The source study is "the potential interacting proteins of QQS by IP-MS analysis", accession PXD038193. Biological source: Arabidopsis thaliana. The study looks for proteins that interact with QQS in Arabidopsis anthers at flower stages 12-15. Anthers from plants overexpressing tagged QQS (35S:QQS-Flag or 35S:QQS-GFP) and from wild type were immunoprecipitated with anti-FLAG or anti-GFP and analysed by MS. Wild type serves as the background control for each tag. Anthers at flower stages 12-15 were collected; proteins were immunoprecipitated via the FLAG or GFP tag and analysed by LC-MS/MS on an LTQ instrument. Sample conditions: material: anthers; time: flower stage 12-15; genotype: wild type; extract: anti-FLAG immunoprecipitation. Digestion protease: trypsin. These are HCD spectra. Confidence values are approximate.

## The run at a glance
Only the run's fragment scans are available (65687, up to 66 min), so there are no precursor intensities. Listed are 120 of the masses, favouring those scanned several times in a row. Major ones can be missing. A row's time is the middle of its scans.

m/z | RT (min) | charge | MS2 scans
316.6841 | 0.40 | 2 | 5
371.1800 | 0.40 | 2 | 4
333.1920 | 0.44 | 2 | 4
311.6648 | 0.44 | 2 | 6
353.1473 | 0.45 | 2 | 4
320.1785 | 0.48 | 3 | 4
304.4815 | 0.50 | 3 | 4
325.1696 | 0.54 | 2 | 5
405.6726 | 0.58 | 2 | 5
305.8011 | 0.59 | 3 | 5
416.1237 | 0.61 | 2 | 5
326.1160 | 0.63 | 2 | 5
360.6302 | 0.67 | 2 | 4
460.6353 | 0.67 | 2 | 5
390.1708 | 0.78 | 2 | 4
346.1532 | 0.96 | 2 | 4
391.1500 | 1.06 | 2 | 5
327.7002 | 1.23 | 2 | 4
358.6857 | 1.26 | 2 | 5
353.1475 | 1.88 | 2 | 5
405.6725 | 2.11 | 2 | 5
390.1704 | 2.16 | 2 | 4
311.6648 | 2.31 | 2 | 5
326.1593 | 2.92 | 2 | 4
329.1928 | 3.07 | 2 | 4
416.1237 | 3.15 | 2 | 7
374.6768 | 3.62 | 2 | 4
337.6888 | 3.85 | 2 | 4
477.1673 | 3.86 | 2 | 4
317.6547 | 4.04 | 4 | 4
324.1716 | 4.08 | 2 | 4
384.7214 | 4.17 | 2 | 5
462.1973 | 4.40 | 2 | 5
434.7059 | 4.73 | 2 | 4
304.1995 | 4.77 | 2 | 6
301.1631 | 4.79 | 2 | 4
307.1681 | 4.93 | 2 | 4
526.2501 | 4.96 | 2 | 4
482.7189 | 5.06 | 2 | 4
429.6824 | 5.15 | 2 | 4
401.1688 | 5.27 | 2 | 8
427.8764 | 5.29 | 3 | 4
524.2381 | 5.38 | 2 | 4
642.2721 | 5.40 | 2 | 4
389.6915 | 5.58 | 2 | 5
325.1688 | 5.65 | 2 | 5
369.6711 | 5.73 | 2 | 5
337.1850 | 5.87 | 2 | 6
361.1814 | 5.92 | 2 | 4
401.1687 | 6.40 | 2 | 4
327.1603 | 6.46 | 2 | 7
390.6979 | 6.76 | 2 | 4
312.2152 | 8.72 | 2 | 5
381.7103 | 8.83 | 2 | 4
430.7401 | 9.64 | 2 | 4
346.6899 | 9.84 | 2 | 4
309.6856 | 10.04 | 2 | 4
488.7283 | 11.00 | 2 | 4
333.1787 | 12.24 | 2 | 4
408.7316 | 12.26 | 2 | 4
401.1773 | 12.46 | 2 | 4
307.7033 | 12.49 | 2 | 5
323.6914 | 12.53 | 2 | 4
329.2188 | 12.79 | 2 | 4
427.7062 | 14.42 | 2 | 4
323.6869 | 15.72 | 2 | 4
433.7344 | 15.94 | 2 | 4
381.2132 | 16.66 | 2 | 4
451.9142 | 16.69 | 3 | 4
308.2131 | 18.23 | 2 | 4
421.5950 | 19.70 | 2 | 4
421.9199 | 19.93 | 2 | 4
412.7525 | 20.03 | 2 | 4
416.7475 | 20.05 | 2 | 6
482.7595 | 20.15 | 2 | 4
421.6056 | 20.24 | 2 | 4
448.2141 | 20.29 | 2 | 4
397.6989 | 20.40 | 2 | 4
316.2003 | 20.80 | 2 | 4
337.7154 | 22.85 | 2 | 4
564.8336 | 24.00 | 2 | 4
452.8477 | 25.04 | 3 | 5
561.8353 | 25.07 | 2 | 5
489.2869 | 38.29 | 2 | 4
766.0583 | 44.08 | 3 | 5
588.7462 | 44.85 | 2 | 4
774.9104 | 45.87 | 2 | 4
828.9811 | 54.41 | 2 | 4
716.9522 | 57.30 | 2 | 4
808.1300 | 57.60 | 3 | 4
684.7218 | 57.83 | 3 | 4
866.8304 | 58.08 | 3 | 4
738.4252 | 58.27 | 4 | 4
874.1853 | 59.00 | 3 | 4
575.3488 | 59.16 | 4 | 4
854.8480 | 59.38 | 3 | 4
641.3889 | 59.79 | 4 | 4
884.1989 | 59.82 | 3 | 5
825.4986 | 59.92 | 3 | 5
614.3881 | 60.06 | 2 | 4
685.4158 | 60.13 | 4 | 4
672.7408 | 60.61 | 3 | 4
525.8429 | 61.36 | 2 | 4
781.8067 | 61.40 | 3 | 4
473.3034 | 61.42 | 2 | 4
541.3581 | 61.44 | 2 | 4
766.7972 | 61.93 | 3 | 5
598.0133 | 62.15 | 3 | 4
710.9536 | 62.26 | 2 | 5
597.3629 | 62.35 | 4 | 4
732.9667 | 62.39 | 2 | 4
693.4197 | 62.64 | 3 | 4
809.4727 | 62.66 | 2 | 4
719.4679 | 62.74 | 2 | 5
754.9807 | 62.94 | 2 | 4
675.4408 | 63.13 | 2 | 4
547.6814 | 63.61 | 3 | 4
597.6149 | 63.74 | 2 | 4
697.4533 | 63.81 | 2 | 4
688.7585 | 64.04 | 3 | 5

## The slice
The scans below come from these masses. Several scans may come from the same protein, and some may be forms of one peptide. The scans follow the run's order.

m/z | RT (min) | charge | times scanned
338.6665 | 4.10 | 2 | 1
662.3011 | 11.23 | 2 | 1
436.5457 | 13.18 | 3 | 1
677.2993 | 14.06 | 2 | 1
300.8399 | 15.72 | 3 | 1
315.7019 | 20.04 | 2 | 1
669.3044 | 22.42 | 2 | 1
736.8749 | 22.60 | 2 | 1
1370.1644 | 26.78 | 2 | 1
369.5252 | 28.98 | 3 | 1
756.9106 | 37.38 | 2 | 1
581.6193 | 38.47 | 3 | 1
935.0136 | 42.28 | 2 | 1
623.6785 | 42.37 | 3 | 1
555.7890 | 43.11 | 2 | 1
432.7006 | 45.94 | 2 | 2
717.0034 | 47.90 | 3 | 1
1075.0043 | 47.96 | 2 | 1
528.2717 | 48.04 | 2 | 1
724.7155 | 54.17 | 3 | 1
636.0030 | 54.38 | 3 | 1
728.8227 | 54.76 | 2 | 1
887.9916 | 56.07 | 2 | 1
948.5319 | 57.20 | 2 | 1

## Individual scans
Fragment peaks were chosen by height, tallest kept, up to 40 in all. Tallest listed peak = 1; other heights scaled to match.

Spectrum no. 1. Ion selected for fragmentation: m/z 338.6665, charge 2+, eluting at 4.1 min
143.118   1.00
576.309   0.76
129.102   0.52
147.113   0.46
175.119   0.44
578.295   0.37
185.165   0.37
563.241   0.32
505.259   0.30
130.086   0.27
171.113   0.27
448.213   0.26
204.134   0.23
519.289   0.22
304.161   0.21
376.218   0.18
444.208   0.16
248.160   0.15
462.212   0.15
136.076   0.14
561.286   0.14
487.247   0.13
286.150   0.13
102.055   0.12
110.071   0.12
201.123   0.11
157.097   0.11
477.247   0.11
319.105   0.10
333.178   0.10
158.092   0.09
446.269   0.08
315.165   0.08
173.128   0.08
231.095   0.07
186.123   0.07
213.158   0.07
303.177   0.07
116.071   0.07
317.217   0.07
Assigned peaks: nothing assigned
Top candidate: no peptide assigned

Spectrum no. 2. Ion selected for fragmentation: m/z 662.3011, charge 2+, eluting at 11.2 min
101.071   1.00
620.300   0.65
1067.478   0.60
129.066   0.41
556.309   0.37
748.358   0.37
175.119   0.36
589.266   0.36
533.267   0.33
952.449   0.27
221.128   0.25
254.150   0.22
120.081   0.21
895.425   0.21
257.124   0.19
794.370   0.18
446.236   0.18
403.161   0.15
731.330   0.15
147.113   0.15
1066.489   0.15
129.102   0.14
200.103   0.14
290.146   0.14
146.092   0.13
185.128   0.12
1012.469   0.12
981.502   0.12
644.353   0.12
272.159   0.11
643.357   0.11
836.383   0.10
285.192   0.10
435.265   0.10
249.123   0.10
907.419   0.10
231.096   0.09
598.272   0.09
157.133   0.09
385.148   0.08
Assigned peaks:
  175.119 y1 +R
  290.146 y2 +D
  446.236 y4 +GV
  533.267 y5 +S
  620.300 y6 +S
  748.358 y7 +Q
  895.425 y8 +F
  952.449 y9 +G
  1067.478 y10 +N[Deamidated]
  598.272 y11^2+ +Q
  129.066 b2 +GA
  257.124 b3 +Q
  731.330 y7-NH3
  589.266 y11-H2O^2+
  101.071 a2
  200.103 internal-AQ
  120.081 immonium F
Top candidate: GAQN[Deamidated]GFQSSGVDR
ID confidence: 99%
From: Protein transport protein SEC23 F (SEC23F, Q8VXX0)

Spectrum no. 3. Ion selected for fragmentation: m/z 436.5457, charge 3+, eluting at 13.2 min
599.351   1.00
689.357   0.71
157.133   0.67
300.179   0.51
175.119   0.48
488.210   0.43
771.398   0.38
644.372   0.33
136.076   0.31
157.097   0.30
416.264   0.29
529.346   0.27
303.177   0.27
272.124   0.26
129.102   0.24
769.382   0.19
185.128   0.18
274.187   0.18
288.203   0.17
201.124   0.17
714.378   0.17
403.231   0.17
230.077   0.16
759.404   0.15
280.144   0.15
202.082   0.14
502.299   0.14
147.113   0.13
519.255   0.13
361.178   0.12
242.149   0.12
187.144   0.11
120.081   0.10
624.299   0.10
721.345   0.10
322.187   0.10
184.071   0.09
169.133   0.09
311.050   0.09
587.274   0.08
Assigned peaks:
  147.113 y1 +K
  624.299 y5
  721.345 y6 +P
  361.178 y6^2+
  488.210 b4
  587.274 b5 +V
  129.102 y1-H2O
  519.255 y4-H2O
  120.081 immonium F
Top candidate: SREDVPSNFEK
ID confidence: 90%
From: Brefeldin A-inhibited guanine nucleotide-exchange protein 5 (BIG5, F4IXW2)

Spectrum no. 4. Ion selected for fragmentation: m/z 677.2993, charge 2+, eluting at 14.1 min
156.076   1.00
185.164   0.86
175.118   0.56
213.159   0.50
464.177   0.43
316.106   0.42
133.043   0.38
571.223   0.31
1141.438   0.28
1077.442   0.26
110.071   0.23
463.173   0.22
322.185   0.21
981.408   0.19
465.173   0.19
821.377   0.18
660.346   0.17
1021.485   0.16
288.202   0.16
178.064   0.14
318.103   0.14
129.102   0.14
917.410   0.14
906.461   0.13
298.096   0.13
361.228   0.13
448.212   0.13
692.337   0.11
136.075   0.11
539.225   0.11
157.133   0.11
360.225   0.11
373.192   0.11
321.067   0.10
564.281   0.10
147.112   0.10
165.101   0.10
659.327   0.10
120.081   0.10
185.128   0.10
Assigned peaks:
  175.118 y1 +R
  288.202 y2 +I
  564.281 y4 +M[Oxidation]E
  692.337 y5 +Q
  821.377 y6 +E
  981.408 y7 +C[Carbamidomethyl]
  1141.438 y8 +C[Carbamidomethyl]
  571.223 y8^2+
  213.159 b2 +LV
  373.192 b3 +C[Carbamidomethyl]
  917.410 y7-CH4SO
  1077.442 y8-CH4SO
  539.225 y8-CH4SO^2+
  185.164 a2
  133.043 immonium C(cam)
Top candidate: LVC[Carbamidomethyl]C[Carbamidomethyl]EQM[Oxidation]EIR
ID confidence: 99%
From: Brefeldin A-inhibited guanine nucleotide-exchange protein 5 (BIG5, F4IXW2)

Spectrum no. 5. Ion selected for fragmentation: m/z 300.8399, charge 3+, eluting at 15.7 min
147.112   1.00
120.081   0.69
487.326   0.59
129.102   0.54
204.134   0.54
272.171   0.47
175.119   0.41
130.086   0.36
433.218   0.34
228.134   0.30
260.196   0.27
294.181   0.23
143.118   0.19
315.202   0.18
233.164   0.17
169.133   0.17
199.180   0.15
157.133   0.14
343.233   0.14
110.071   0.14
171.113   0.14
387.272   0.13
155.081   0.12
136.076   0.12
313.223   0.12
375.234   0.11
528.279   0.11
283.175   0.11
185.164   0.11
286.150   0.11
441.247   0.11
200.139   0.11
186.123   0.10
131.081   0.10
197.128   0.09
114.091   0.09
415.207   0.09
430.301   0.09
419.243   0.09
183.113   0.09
Assigned peaks:
  175.119 y1 +R
  272.171 y2 +P
  186.123 y3^2+ +V
  286.150 b2 +ER
  433.218 b3 +F
  415.207 b3-H2O
  294.181 internal-PVP
  441.247 internal-FPVP
  120.081 immonium F
Top candidate: ERFPVPR
ID confidence: 90%
From: Protein transport protein SEC23 F (SEC23F, Q8VXX0) (or a close relative)

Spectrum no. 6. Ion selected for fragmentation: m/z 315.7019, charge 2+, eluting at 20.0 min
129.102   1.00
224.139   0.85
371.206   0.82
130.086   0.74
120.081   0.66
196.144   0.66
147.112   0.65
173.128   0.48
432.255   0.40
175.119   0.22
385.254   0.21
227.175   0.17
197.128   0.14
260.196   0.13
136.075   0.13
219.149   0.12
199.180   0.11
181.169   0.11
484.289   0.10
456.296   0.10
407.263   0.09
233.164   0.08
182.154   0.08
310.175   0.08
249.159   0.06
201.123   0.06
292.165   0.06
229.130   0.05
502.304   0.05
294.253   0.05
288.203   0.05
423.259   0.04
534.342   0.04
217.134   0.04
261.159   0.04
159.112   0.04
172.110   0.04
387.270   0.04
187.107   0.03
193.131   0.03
Assigned peaks: nothing assigned
Top candidate: no confident match

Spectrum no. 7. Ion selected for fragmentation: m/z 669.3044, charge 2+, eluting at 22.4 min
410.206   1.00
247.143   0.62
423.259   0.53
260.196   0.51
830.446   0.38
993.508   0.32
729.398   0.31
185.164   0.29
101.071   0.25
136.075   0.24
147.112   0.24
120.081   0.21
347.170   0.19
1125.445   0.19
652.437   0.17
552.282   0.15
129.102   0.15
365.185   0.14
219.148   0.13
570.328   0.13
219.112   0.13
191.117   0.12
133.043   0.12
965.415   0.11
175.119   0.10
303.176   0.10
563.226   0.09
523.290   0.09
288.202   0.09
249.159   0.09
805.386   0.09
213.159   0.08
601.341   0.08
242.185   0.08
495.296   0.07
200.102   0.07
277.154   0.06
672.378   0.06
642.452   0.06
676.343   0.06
Against scan 4, the neutral mass is about 15.99 Da lighter. Recurring here: scan 4's b2, y1 and y2. Shifted by that mass, divided by the ion's charge: scan 4's y5 to 676.343, y6 to 805.386, y7 to 965.415, y8 to 1125.445, y8^2+ to 563.226.
Assigned peaks:
  175.119 y1 +R
  288.202 y2 +I
  676.343 y5 +QME
  805.386 y6 +E
  965.415 y7 +C[Carbamidomethyl]
  1125.445 y8 +C[Carbamidomethyl]
  563.226 y8^2+
  213.159 b2 +LV
  185.164 a2
  101.071 immonium Q
  133.043 immonium C(cam)
Top candidate: LVC[Carbamidomethyl]C[Carbamidomethyl]EQMEIR
ID confidence: 90%
From: Brefeldin A-inhibited guanine nucleotide-exchange protein 5 (BIG5, F4IXW2)

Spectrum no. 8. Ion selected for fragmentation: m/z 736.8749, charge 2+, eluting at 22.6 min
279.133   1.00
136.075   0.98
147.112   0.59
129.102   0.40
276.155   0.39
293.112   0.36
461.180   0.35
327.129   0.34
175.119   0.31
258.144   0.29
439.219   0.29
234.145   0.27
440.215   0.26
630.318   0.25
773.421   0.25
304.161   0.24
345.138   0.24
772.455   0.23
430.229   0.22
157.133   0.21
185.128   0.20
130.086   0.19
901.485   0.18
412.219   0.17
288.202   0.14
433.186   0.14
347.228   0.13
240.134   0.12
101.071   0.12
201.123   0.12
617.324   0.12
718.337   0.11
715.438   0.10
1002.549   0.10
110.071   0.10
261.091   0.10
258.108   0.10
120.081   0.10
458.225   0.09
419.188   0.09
Assigned peaks:
  147.112 y1 +K
  234.145 y2 +S
  347.228 y3 +I
  715.438 y7
  772.455 y8 +G
  1002.549 y10 +TE
  630.318 y12^2+ +PC[Carbamidomethyl]
  130.086 y1-NH3
  129.102 a2
Top candidate: VGGPC[Carbamidomethyl]TEGPGTIISK
ID confidence: 99%
From: Protein transport protein SEC23 F (SEC23F, Q8VXX0)

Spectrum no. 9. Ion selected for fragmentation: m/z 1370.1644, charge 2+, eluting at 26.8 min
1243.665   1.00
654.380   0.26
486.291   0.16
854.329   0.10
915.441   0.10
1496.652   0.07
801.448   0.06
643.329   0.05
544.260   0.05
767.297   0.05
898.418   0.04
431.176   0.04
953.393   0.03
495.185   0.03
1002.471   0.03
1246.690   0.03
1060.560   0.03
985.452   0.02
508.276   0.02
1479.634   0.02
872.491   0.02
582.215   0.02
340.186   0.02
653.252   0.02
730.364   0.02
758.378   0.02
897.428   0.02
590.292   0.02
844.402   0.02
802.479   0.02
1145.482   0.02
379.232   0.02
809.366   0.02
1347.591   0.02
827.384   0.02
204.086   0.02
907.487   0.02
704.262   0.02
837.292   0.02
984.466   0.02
Assigned peaks: nothing assigned
Top candidate: no peptide assigned

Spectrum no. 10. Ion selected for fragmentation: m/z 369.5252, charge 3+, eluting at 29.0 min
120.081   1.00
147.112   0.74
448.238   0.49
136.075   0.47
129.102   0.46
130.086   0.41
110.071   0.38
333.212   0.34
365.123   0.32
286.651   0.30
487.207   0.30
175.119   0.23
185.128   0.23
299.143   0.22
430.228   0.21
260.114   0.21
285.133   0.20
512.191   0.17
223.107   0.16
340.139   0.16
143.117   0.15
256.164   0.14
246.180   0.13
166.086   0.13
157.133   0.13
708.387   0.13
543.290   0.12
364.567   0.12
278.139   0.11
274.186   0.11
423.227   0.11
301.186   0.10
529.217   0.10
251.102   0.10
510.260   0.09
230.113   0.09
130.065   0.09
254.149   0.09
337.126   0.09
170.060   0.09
Assigned peaks:
  147.112 y1 +K
  246.180 y2 +V
  333.212 y3 +S
  448.238 y4 +D
  708.387 y6 +FI
  423.227 y7^2+ +H
  129.102 y1-H2O
  130.086 y1-NH3
  430.228 y4-H2O
  529.217 b4-NH3
  285.133 internal-FH
  110.071 immonium H
  120.081 immonium F
Top candidate: NFHFIDSVK
ID confidence: 99%
From: Brefeldin A-inhibited guanine nucleotide-exchange protein 5 (BIG5, F4IXW2)

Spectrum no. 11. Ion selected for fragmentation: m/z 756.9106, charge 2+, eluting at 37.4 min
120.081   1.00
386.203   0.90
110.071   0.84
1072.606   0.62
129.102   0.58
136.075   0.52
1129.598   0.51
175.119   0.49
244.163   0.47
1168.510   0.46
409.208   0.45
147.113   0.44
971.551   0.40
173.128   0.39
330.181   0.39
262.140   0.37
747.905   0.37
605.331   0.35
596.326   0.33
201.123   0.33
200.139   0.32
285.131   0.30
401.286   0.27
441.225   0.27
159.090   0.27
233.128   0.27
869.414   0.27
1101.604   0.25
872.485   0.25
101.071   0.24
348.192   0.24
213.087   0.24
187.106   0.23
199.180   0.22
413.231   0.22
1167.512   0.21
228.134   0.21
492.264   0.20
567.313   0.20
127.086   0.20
Assigned peaks:
  175.119 y1 +R
  401.286 y3 +II
  872.485 y7
  971.551 y8 +V
  1072.606 y9 +T
  605.331 y10^2+ +H
  441.225 b4
  596.326 y10-H2O^2+
  129.102 a2
  413.231 a4
  747.905 p-H2O^2+
  101.071 immonium Q
  110.071 immonium H
  120.081 immonium F
Top candidate: GVFHTVEQVDIIR
ID confidence: 99%
From: Brefeldin A-inhibited guanine nucleotide-exchange protein 5 (BIG5, F4IXW2)

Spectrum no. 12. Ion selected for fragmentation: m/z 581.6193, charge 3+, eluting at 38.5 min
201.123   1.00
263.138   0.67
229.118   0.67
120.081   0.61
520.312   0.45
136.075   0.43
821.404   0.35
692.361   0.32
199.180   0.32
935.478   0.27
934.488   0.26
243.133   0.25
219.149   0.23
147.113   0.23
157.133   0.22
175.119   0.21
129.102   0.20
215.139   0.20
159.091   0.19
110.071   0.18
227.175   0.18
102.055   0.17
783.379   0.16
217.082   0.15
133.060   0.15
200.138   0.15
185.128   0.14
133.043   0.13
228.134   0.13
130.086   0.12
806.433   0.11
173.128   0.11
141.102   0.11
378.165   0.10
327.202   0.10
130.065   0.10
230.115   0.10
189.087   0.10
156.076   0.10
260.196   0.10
Assigned peaks:
  175.119 y1 +R
  228.134 b2 +NL
  327.202 b3 +V
  200.138 a2
  102.055 immonium E
Top candidate: NLVLAGDIEADASDSPR
ID confidence: 60%
From: Brefeldin A-inhibited guanine nucleotide-exchange protein 5 (BIG5, F4IXW2), if the peptide is right

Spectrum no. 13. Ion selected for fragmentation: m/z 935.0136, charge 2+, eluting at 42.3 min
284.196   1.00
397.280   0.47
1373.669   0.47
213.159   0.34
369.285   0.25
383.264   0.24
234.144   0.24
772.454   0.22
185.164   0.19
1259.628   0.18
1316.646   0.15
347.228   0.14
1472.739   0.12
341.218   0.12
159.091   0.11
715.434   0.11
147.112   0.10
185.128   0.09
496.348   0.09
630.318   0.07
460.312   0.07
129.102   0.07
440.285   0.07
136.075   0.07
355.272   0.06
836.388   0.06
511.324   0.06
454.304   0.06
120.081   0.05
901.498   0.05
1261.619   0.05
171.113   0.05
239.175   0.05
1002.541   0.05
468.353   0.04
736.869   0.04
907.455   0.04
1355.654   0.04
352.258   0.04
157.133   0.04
Relative to scan 8, this peptide measures about 396.28 Da heavier. Shared peaks include scan 8's y1, y2, y3, y7, y8, y10 and y12^2+.
Assigned peaks:
  147.112 y1 +K
  234.144 y2 +S
  347.228 y3 +I
  460.312 y4 +I
  715.434 y7 +PGT
  772.454 y8 +G
  901.498 y9 +E
  1002.541 y10 +T
  1259.628 y12 +PC[Carbamidomethyl]
  630.318 y12^2+
  1316.646 y13 +G
  1373.669 y14 +G
  1472.739 y15 +V
  736.869 y15^2+
  213.159 b2 +IV
  284.196 b3 +A
  397.280 b4 +L
  496.348 b5 +V
  129.102 y1-H2O
  1355.654 y14-H2O
  185.164 a2
  369.285 a4
  468.353 a5
  157.133 internal-AL-CO
  171.113 internal-VA
  185.128 internal-AL
  341.218 internal-ALVG
  383.264 internal-VALV
Top candidate: IVALVGGPC[Carbamidomethyl]TEGPGTIISK
ID confidence: 99%
From: Protein transport protein SEC23 F (SEC23F, Q8VXX0)

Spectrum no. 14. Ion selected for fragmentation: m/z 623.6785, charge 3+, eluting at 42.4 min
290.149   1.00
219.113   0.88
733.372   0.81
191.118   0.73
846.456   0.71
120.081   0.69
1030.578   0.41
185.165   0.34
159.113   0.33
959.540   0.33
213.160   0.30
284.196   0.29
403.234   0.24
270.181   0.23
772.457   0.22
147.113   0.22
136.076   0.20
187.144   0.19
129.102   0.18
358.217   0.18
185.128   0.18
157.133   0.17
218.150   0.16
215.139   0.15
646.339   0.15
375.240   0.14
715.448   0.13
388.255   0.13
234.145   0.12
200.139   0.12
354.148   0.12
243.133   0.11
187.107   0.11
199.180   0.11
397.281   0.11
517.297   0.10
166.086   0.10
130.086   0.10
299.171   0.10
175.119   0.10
Same neutral mass as scan 13, at another charge and at about the same time. Recurring here: that scan's b2, b3, b4, y1, y2 and y8.
Assigned peaks:
  147.113 y1 +K
  234.145 y2 +S
  358.217 y7^2+
  772.457 y8 +G
  213.160 b2 +IV
  284.196 b3 +A
  397.281 b4 +L
  129.102 y1-H2O
  130.086 y1-NH3
  185.165 a2
Top candidate: IVALVGGPC[Carbamidomethyl]TEGPGTIISK
ID confidence: 90%
From: Protein transport protein SEC23 F (SEC23F, Q8VXX0)

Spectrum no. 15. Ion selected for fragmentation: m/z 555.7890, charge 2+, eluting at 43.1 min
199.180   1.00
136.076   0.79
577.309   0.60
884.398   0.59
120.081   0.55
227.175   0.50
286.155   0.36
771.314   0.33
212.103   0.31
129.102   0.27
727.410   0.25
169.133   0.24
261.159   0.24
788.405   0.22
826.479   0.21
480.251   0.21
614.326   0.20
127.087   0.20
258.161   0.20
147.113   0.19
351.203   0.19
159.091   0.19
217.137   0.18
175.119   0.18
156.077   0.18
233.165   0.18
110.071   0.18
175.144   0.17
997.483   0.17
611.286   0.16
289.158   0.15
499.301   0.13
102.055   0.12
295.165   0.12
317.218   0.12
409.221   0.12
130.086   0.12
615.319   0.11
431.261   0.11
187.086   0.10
Assigned peaks:
  147.113 y1 +K
  351.203 y3 +GF
  611.286 y5 +ME
  771.314 y6 +C[Carbamidomethyl]
  884.398 y7 +L
  997.483 y8 +L
  227.175 b2 +IL
  129.102 y1-H2O
  130.086 y1-NH3
  199.180 a2
  102.055 immonium E
  120.081 immonium F
Top candidate: ILLC[Carbamidomethyl]MEGFK
ID confidence: 99%
From: Brefeldin A-inhibited guanine nucleotide-exchange protein 5 (BIG5, F4IXW2)
Apparently also in the isolation window: LMEQLVYPNPAAYR, charge 3, m/z 555.62; its peaks: y1 175.119, y3 409.221, y5 577.309, b5 615.319, y7 788.405

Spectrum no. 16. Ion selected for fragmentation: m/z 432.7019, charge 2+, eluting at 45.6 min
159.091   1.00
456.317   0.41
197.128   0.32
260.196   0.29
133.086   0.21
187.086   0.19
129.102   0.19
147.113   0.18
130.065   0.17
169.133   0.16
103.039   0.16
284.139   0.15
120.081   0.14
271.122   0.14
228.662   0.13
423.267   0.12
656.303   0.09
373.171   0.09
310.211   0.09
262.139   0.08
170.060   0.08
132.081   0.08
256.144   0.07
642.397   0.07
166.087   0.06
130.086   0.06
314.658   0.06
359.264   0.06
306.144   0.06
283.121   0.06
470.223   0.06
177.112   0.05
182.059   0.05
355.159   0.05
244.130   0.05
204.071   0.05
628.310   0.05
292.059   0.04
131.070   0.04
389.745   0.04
Assigned peaks: nothing assigned
Top candidate: none found

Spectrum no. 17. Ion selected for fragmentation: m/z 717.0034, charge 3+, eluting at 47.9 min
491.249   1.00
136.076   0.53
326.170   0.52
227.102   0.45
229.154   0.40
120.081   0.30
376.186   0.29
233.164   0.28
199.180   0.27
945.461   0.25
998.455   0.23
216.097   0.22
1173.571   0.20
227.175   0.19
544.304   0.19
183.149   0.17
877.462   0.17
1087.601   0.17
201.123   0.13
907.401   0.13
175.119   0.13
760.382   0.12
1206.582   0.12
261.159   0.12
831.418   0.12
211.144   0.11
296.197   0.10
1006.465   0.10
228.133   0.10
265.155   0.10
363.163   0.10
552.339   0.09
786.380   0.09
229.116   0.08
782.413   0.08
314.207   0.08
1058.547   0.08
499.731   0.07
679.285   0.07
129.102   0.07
Assigned peaks:
  175.119 y1 +R
  786.380 y6
  998.455 y8 +PD
  499.731 y8^2+
  216.097 b2 +SQ
  363.163 b3 +F
  120.081 immonium F
  136.076 immonium Y
Top candidate: SQFVQVFNNSPDETAYFR
ID confidence: 90%
From: Protein transport protein SEC23 F (SEC23F, Q8VXX0) (or a close relative)
Apparently also in the isolation window: LLSLVDLASDDSGK, charge 2, m/z 716.88; its peaks: b2 227.175, b3 314.207, y7 679.285, y9 907.401, y10 1006.465, y12 1206.582

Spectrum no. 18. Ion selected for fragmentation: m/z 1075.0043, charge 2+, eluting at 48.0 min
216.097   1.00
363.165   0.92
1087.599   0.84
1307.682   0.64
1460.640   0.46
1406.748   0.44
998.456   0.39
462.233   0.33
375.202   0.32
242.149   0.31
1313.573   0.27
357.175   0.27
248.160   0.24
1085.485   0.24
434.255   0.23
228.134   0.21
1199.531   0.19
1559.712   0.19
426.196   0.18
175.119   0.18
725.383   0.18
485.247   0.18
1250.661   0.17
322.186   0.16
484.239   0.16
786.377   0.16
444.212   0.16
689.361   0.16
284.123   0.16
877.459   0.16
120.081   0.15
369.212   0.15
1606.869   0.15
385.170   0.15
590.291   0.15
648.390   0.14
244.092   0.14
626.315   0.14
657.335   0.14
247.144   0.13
Same neutral mass as scan 17, in a different charge state and at about the same time. Recurring here: scan 17's b2, b3, y1, y6 and y8.
Assigned peaks:
  175.119 y1 +R
  322.186 y2 +F
  485.247 y3 +Y
  657.335 y5 +TA
  786.377 y6 +E
  998.456 y8 +PD
  1085.485 y9 +S
  1199.531 y10 +N
  1313.573 y11 +N
  1460.640 y12 +F
  1559.712 y13 +V
  216.097 b2 +SQ
  363.165 b3 +F
  462.233 b4 +V
  590.291 b5 +Q
  689.361 b6 +V
  228.134 internal-VQ
  247.144 internal-FV
  375.202 internal-QFV
  120.081 immonium F
Top candidate: SQFVQVFNNSPDETAYFR
ID confidence: 99%
From: Protein transport protein SEC23 F (SEC23F, Q8VXX0) (or a close relative)
Apparently also in the isolation window: LQDSVTVVGYPLGGDTISVTK, charge 2, m/z 1075.07; its peaks: b2 242.149, y2 248.160, b3 357.175, y6 648.390, y9 877.459, y11 1087.599, y12 1250.661, y13 1307.682, y14 1406.748, y16 1606.869

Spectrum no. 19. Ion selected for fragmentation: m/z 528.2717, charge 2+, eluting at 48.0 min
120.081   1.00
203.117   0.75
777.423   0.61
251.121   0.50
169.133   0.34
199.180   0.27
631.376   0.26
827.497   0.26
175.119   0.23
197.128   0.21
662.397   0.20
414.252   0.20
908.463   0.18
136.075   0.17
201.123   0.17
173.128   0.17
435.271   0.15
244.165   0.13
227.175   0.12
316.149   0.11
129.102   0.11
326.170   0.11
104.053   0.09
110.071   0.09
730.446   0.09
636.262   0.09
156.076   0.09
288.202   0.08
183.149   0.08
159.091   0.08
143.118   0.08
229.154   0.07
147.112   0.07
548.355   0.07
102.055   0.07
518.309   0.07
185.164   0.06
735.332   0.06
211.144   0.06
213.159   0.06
Assigned peaks:
  175.119 y1 +R
  288.202 y2 +L
  435.271 y3 +F
  548.355 y4 +L
  662.397 y5 +N
  777.423 y6 +D
  908.463 y7 +M
  251.121 a2
  104.053 immonium M
  120.081 immonium F
Top candidate: FMDNLFLR
ID confidence: 99%
From: Brefeldin A-inhibited guanine nucleotide-exchange protein 5 (BIG5, F4IXW2)

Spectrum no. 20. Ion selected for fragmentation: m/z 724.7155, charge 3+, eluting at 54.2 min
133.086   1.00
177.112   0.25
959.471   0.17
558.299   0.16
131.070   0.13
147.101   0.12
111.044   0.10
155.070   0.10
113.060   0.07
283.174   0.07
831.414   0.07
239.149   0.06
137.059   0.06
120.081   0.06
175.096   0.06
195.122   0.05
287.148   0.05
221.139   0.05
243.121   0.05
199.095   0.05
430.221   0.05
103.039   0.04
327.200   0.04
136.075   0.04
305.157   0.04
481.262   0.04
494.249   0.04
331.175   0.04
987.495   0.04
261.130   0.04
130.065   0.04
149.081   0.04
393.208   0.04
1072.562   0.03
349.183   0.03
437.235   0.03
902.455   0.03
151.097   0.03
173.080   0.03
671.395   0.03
Assigned peaks:
  558.299 y6
  671.395 y7 +L
  831.414 y8 +C[Carbamidomethyl]
  902.455 y9 +A
  959.471 y10 +G
  1072.562 y11 +L
  987.495 b11
Top candidate: C[Carbamidomethyl]TGVALSVAAGLLGAC[Carbamidomethyl]LPGTGAR
ID confidence: 90%
From: Protein transport protein SEC23 F (SEC23F, Q8VXX0) (or a close relative)

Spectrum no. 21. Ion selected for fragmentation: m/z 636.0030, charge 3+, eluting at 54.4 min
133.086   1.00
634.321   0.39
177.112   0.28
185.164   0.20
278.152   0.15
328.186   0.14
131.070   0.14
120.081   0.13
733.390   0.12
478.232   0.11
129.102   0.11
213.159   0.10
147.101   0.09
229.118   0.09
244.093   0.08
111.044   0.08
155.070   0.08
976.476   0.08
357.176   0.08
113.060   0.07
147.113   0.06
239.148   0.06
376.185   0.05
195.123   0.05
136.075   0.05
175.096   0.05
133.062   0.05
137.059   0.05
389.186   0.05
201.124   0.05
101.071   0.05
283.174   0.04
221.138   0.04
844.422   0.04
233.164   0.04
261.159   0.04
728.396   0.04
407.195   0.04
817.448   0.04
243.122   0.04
Assigned peaks:
  147.113 y1 +K
  278.152 y2 +M
  407.195 y3 +E
  478.232 y4 +A
  634.321 y6 +GV
  733.390 y7 +V
  976.476 y9 +DQ
  213.159 b2 +VL
  328.186 b3 +D
  817.448 b8
  129.102 y1-H2O
  389.186 y3-H2O
  844.422 y8-NH3
  728.396 b7-H2O
  185.164 a2
  357.176 internal-LDQ
  376.185 internal-DLF
  101.071 immonium Q
  120.081 immonium F
Top candidate: VLDLFASALDQVGVAEMK
ID confidence: 99%
From: Protein transport protein SEC23 F (SEC23F, Q8VXX0) (or a close relative)

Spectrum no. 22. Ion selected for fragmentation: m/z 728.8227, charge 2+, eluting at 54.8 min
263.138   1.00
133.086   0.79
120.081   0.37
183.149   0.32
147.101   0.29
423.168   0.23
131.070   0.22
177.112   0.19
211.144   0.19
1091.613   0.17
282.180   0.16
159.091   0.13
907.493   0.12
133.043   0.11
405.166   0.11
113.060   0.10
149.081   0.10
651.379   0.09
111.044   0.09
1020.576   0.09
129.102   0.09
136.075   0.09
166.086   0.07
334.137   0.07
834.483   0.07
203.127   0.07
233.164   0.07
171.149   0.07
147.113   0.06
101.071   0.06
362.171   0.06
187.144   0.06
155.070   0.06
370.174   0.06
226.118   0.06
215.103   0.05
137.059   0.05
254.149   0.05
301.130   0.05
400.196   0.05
Assigned peaks:
  166.086 y1 +F
  263.138 y2 +P
  423.168 y3 +C[Carbamidomethyl]
  215.103 b2 +VD
  362.171 b3 +F
  334.137 internal-DFA
  400.196 internal-NWV
  120.081 immonium F
  133.043 immonium C(cam)
  159.091 immonium W
Top candidate: VDFAAMNWVC[Carbamidomethyl]PF
ID confidence: 75%
From: Protein transport protein SEC23 F (SEC23F, Q8VXX0), if the peptide is right

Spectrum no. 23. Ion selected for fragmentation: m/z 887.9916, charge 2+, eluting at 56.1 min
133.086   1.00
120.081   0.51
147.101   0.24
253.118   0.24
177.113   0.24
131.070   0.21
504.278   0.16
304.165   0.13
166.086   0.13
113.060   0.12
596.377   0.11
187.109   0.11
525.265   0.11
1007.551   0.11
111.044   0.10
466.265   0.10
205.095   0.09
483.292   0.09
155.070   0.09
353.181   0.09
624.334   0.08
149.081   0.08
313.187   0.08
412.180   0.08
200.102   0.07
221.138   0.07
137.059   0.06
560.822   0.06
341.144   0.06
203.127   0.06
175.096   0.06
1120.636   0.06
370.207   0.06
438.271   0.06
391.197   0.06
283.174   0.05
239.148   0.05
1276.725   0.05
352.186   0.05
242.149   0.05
Assigned peaks:
  166.086 y1 +F
  253.118 y2 +S
  352.186 y3 +V
  200.102 b2 +QA
  313.187 b3 +I
  370.207 b4 +G
  483.292 b5 +L
  596.377 b6 +L
  1007.551 b10
  1120.636 b11 +L
  1276.725 b13 +VG
  353.181 b4-NH3
  466.265 b5-NH3
  242.149 internal-AIG
  304.165 internal-VGF
  341.144 internal-PEN
  391.197 internal-GFVS
  412.180 internal-PENA
  525.265 internal-PENAL
  624.334 internal-PENALV
  120.081 immonium F
Top candidate: QAIGLLPENALVGFVSF
ID confidence: 99%
From: Protein transport protein SEC23 F (SEC23F, Q8VXX0) (or a close relative)

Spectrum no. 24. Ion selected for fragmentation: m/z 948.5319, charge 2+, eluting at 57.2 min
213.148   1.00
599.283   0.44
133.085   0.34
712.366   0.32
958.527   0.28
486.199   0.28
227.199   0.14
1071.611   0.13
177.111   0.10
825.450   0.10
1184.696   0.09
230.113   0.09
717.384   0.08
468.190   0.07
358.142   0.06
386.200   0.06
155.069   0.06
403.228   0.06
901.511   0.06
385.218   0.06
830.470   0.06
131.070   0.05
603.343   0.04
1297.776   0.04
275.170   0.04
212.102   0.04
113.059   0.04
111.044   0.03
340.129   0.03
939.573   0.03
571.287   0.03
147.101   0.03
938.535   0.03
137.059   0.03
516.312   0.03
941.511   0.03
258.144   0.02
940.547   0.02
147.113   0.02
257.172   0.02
Assigned peaks:
  147.113 y1 +K
  275.170 y2 +Q
  403.228 y3 +Q
  516.312 y4 +I
  603.343 y5 +S
  717.384 y6 +N
  830.470 y7 +I
  901.511 y8 +A
  958.527 y9 +G
  1071.611 y10 +L
  1184.696 y11 +L
  1297.776 y12 +L
  358.142 b3 +C[Pyro-carbamidomethyl]IT
  486.199 b4 +Q
  599.283 b5 +L
  712.366 b6 +L
  825.450 b7 +L
  938.535 b8 +L
  258.144 y2-NH3
  385.218 y3-H2O
  386.200 y3-NH3
  340.129 b3-H2O
  468.190 b4-H2O
  571.287 a5
  212.102 internal-TQ-H2O
  230.113 internal-TQ
Top candidate: C[Pyro-carbamidomethyl]ITQLLLLGAINSIQQK
ID confidence: 70%
From: Brefeldin A-inhibited guanine nucleotide-exchange protein 5 (BIG5, F4IXW2), if the peptide is right

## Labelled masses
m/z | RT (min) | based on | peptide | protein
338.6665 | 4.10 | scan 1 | not assigned | -
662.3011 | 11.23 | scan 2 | GAQN[Deamidated]GFQSSGVDR | SEC23F
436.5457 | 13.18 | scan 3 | SREDVPSNFEK | BIG5
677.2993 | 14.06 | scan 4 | LVC[Carbamidomethyl]C[Carbamidomethyl]EQM[Oxidation]EIR | BIG5
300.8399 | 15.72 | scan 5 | ERFPVPR | SEC23F (or a close relative)
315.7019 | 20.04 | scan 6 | not assigned | -
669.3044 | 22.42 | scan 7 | LVC[Carbamidomethyl]C[Carbamidomethyl]EQMEIR | BIG5
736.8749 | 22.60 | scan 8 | VGGPC[Carbamidomethyl]TEGPGTIISK | SEC23F
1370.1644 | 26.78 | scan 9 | not assigned | -
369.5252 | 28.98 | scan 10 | NFHFIDSVK | BIG5
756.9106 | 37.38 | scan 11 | GVFHTVEQVDIIR | BIG5
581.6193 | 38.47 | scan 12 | NLVLAGDIEADASDSPR (uncertain) | BIG5, if the peptide is right
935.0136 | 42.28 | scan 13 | IVALVGGPC[Carbamidomethyl]TEGPGTIISK | SEC23F
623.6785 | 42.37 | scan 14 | IVALVGGPC[Carbamidomethyl]TEGPGTIISK | SEC23F
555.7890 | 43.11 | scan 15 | ILLC[Carbamidomethyl]MEGFK | BIG5
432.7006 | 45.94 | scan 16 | not assigned | -
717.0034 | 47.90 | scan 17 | SQFVQVFNNSPDETAYFR | SEC23F (or a close relative)
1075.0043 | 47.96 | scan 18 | SQFVQVFNNSPDETAYFR | SEC23F (or a close relative)
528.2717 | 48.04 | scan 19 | FMDNLFLR | BIG5
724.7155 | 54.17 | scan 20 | C[Carbamidomethyl]TGVALSVAAGLLGAC[Carbamidomethyl]LPGTGAR | SEC23F (or a close relative)
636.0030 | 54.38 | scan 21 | VLDLFASALDQVGVAEMK | SEC23F (or a close relative)
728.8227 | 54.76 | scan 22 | VDFAAMNWVC[Carbamidomethyl]PF (uncertain) | SEC23F, if the peptide is right
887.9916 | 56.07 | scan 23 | QAIGLLPENALVGFVSF | SEC23F (or a close relative)
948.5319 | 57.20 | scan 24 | C[Pyro-carbamidomethyl]ITQLLLLGAINSIQQK (uncertain) | BIG5, if the peptide is right

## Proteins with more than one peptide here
- Scans 2, 5, 8, 13, 14, 17, 18, 20, 21 and 23: 8 peptides of Protein transport protein SEC23 F (SEC23F, Q8VXX0). These scans cover residues 158-174, 226-238, 273-314, 354-371, 597-614 and 708-714 of its 772 residues. 5 of the peptides could also come from a close relative. Scan 22 may belong here too.
- Scans 3, 4, 7, 10, 11, 15 and 19: 6 peptides of Brefeldin A-inhibited guanine nucleotide-exchange protein 5 (BIG5, F4IXW2). These scans cover residues 383-391, 565-575, 825-837, 864-872, 1489-1496 and 1713-1722 of its 1739 residues. Scans 12 and 24 may belong here too.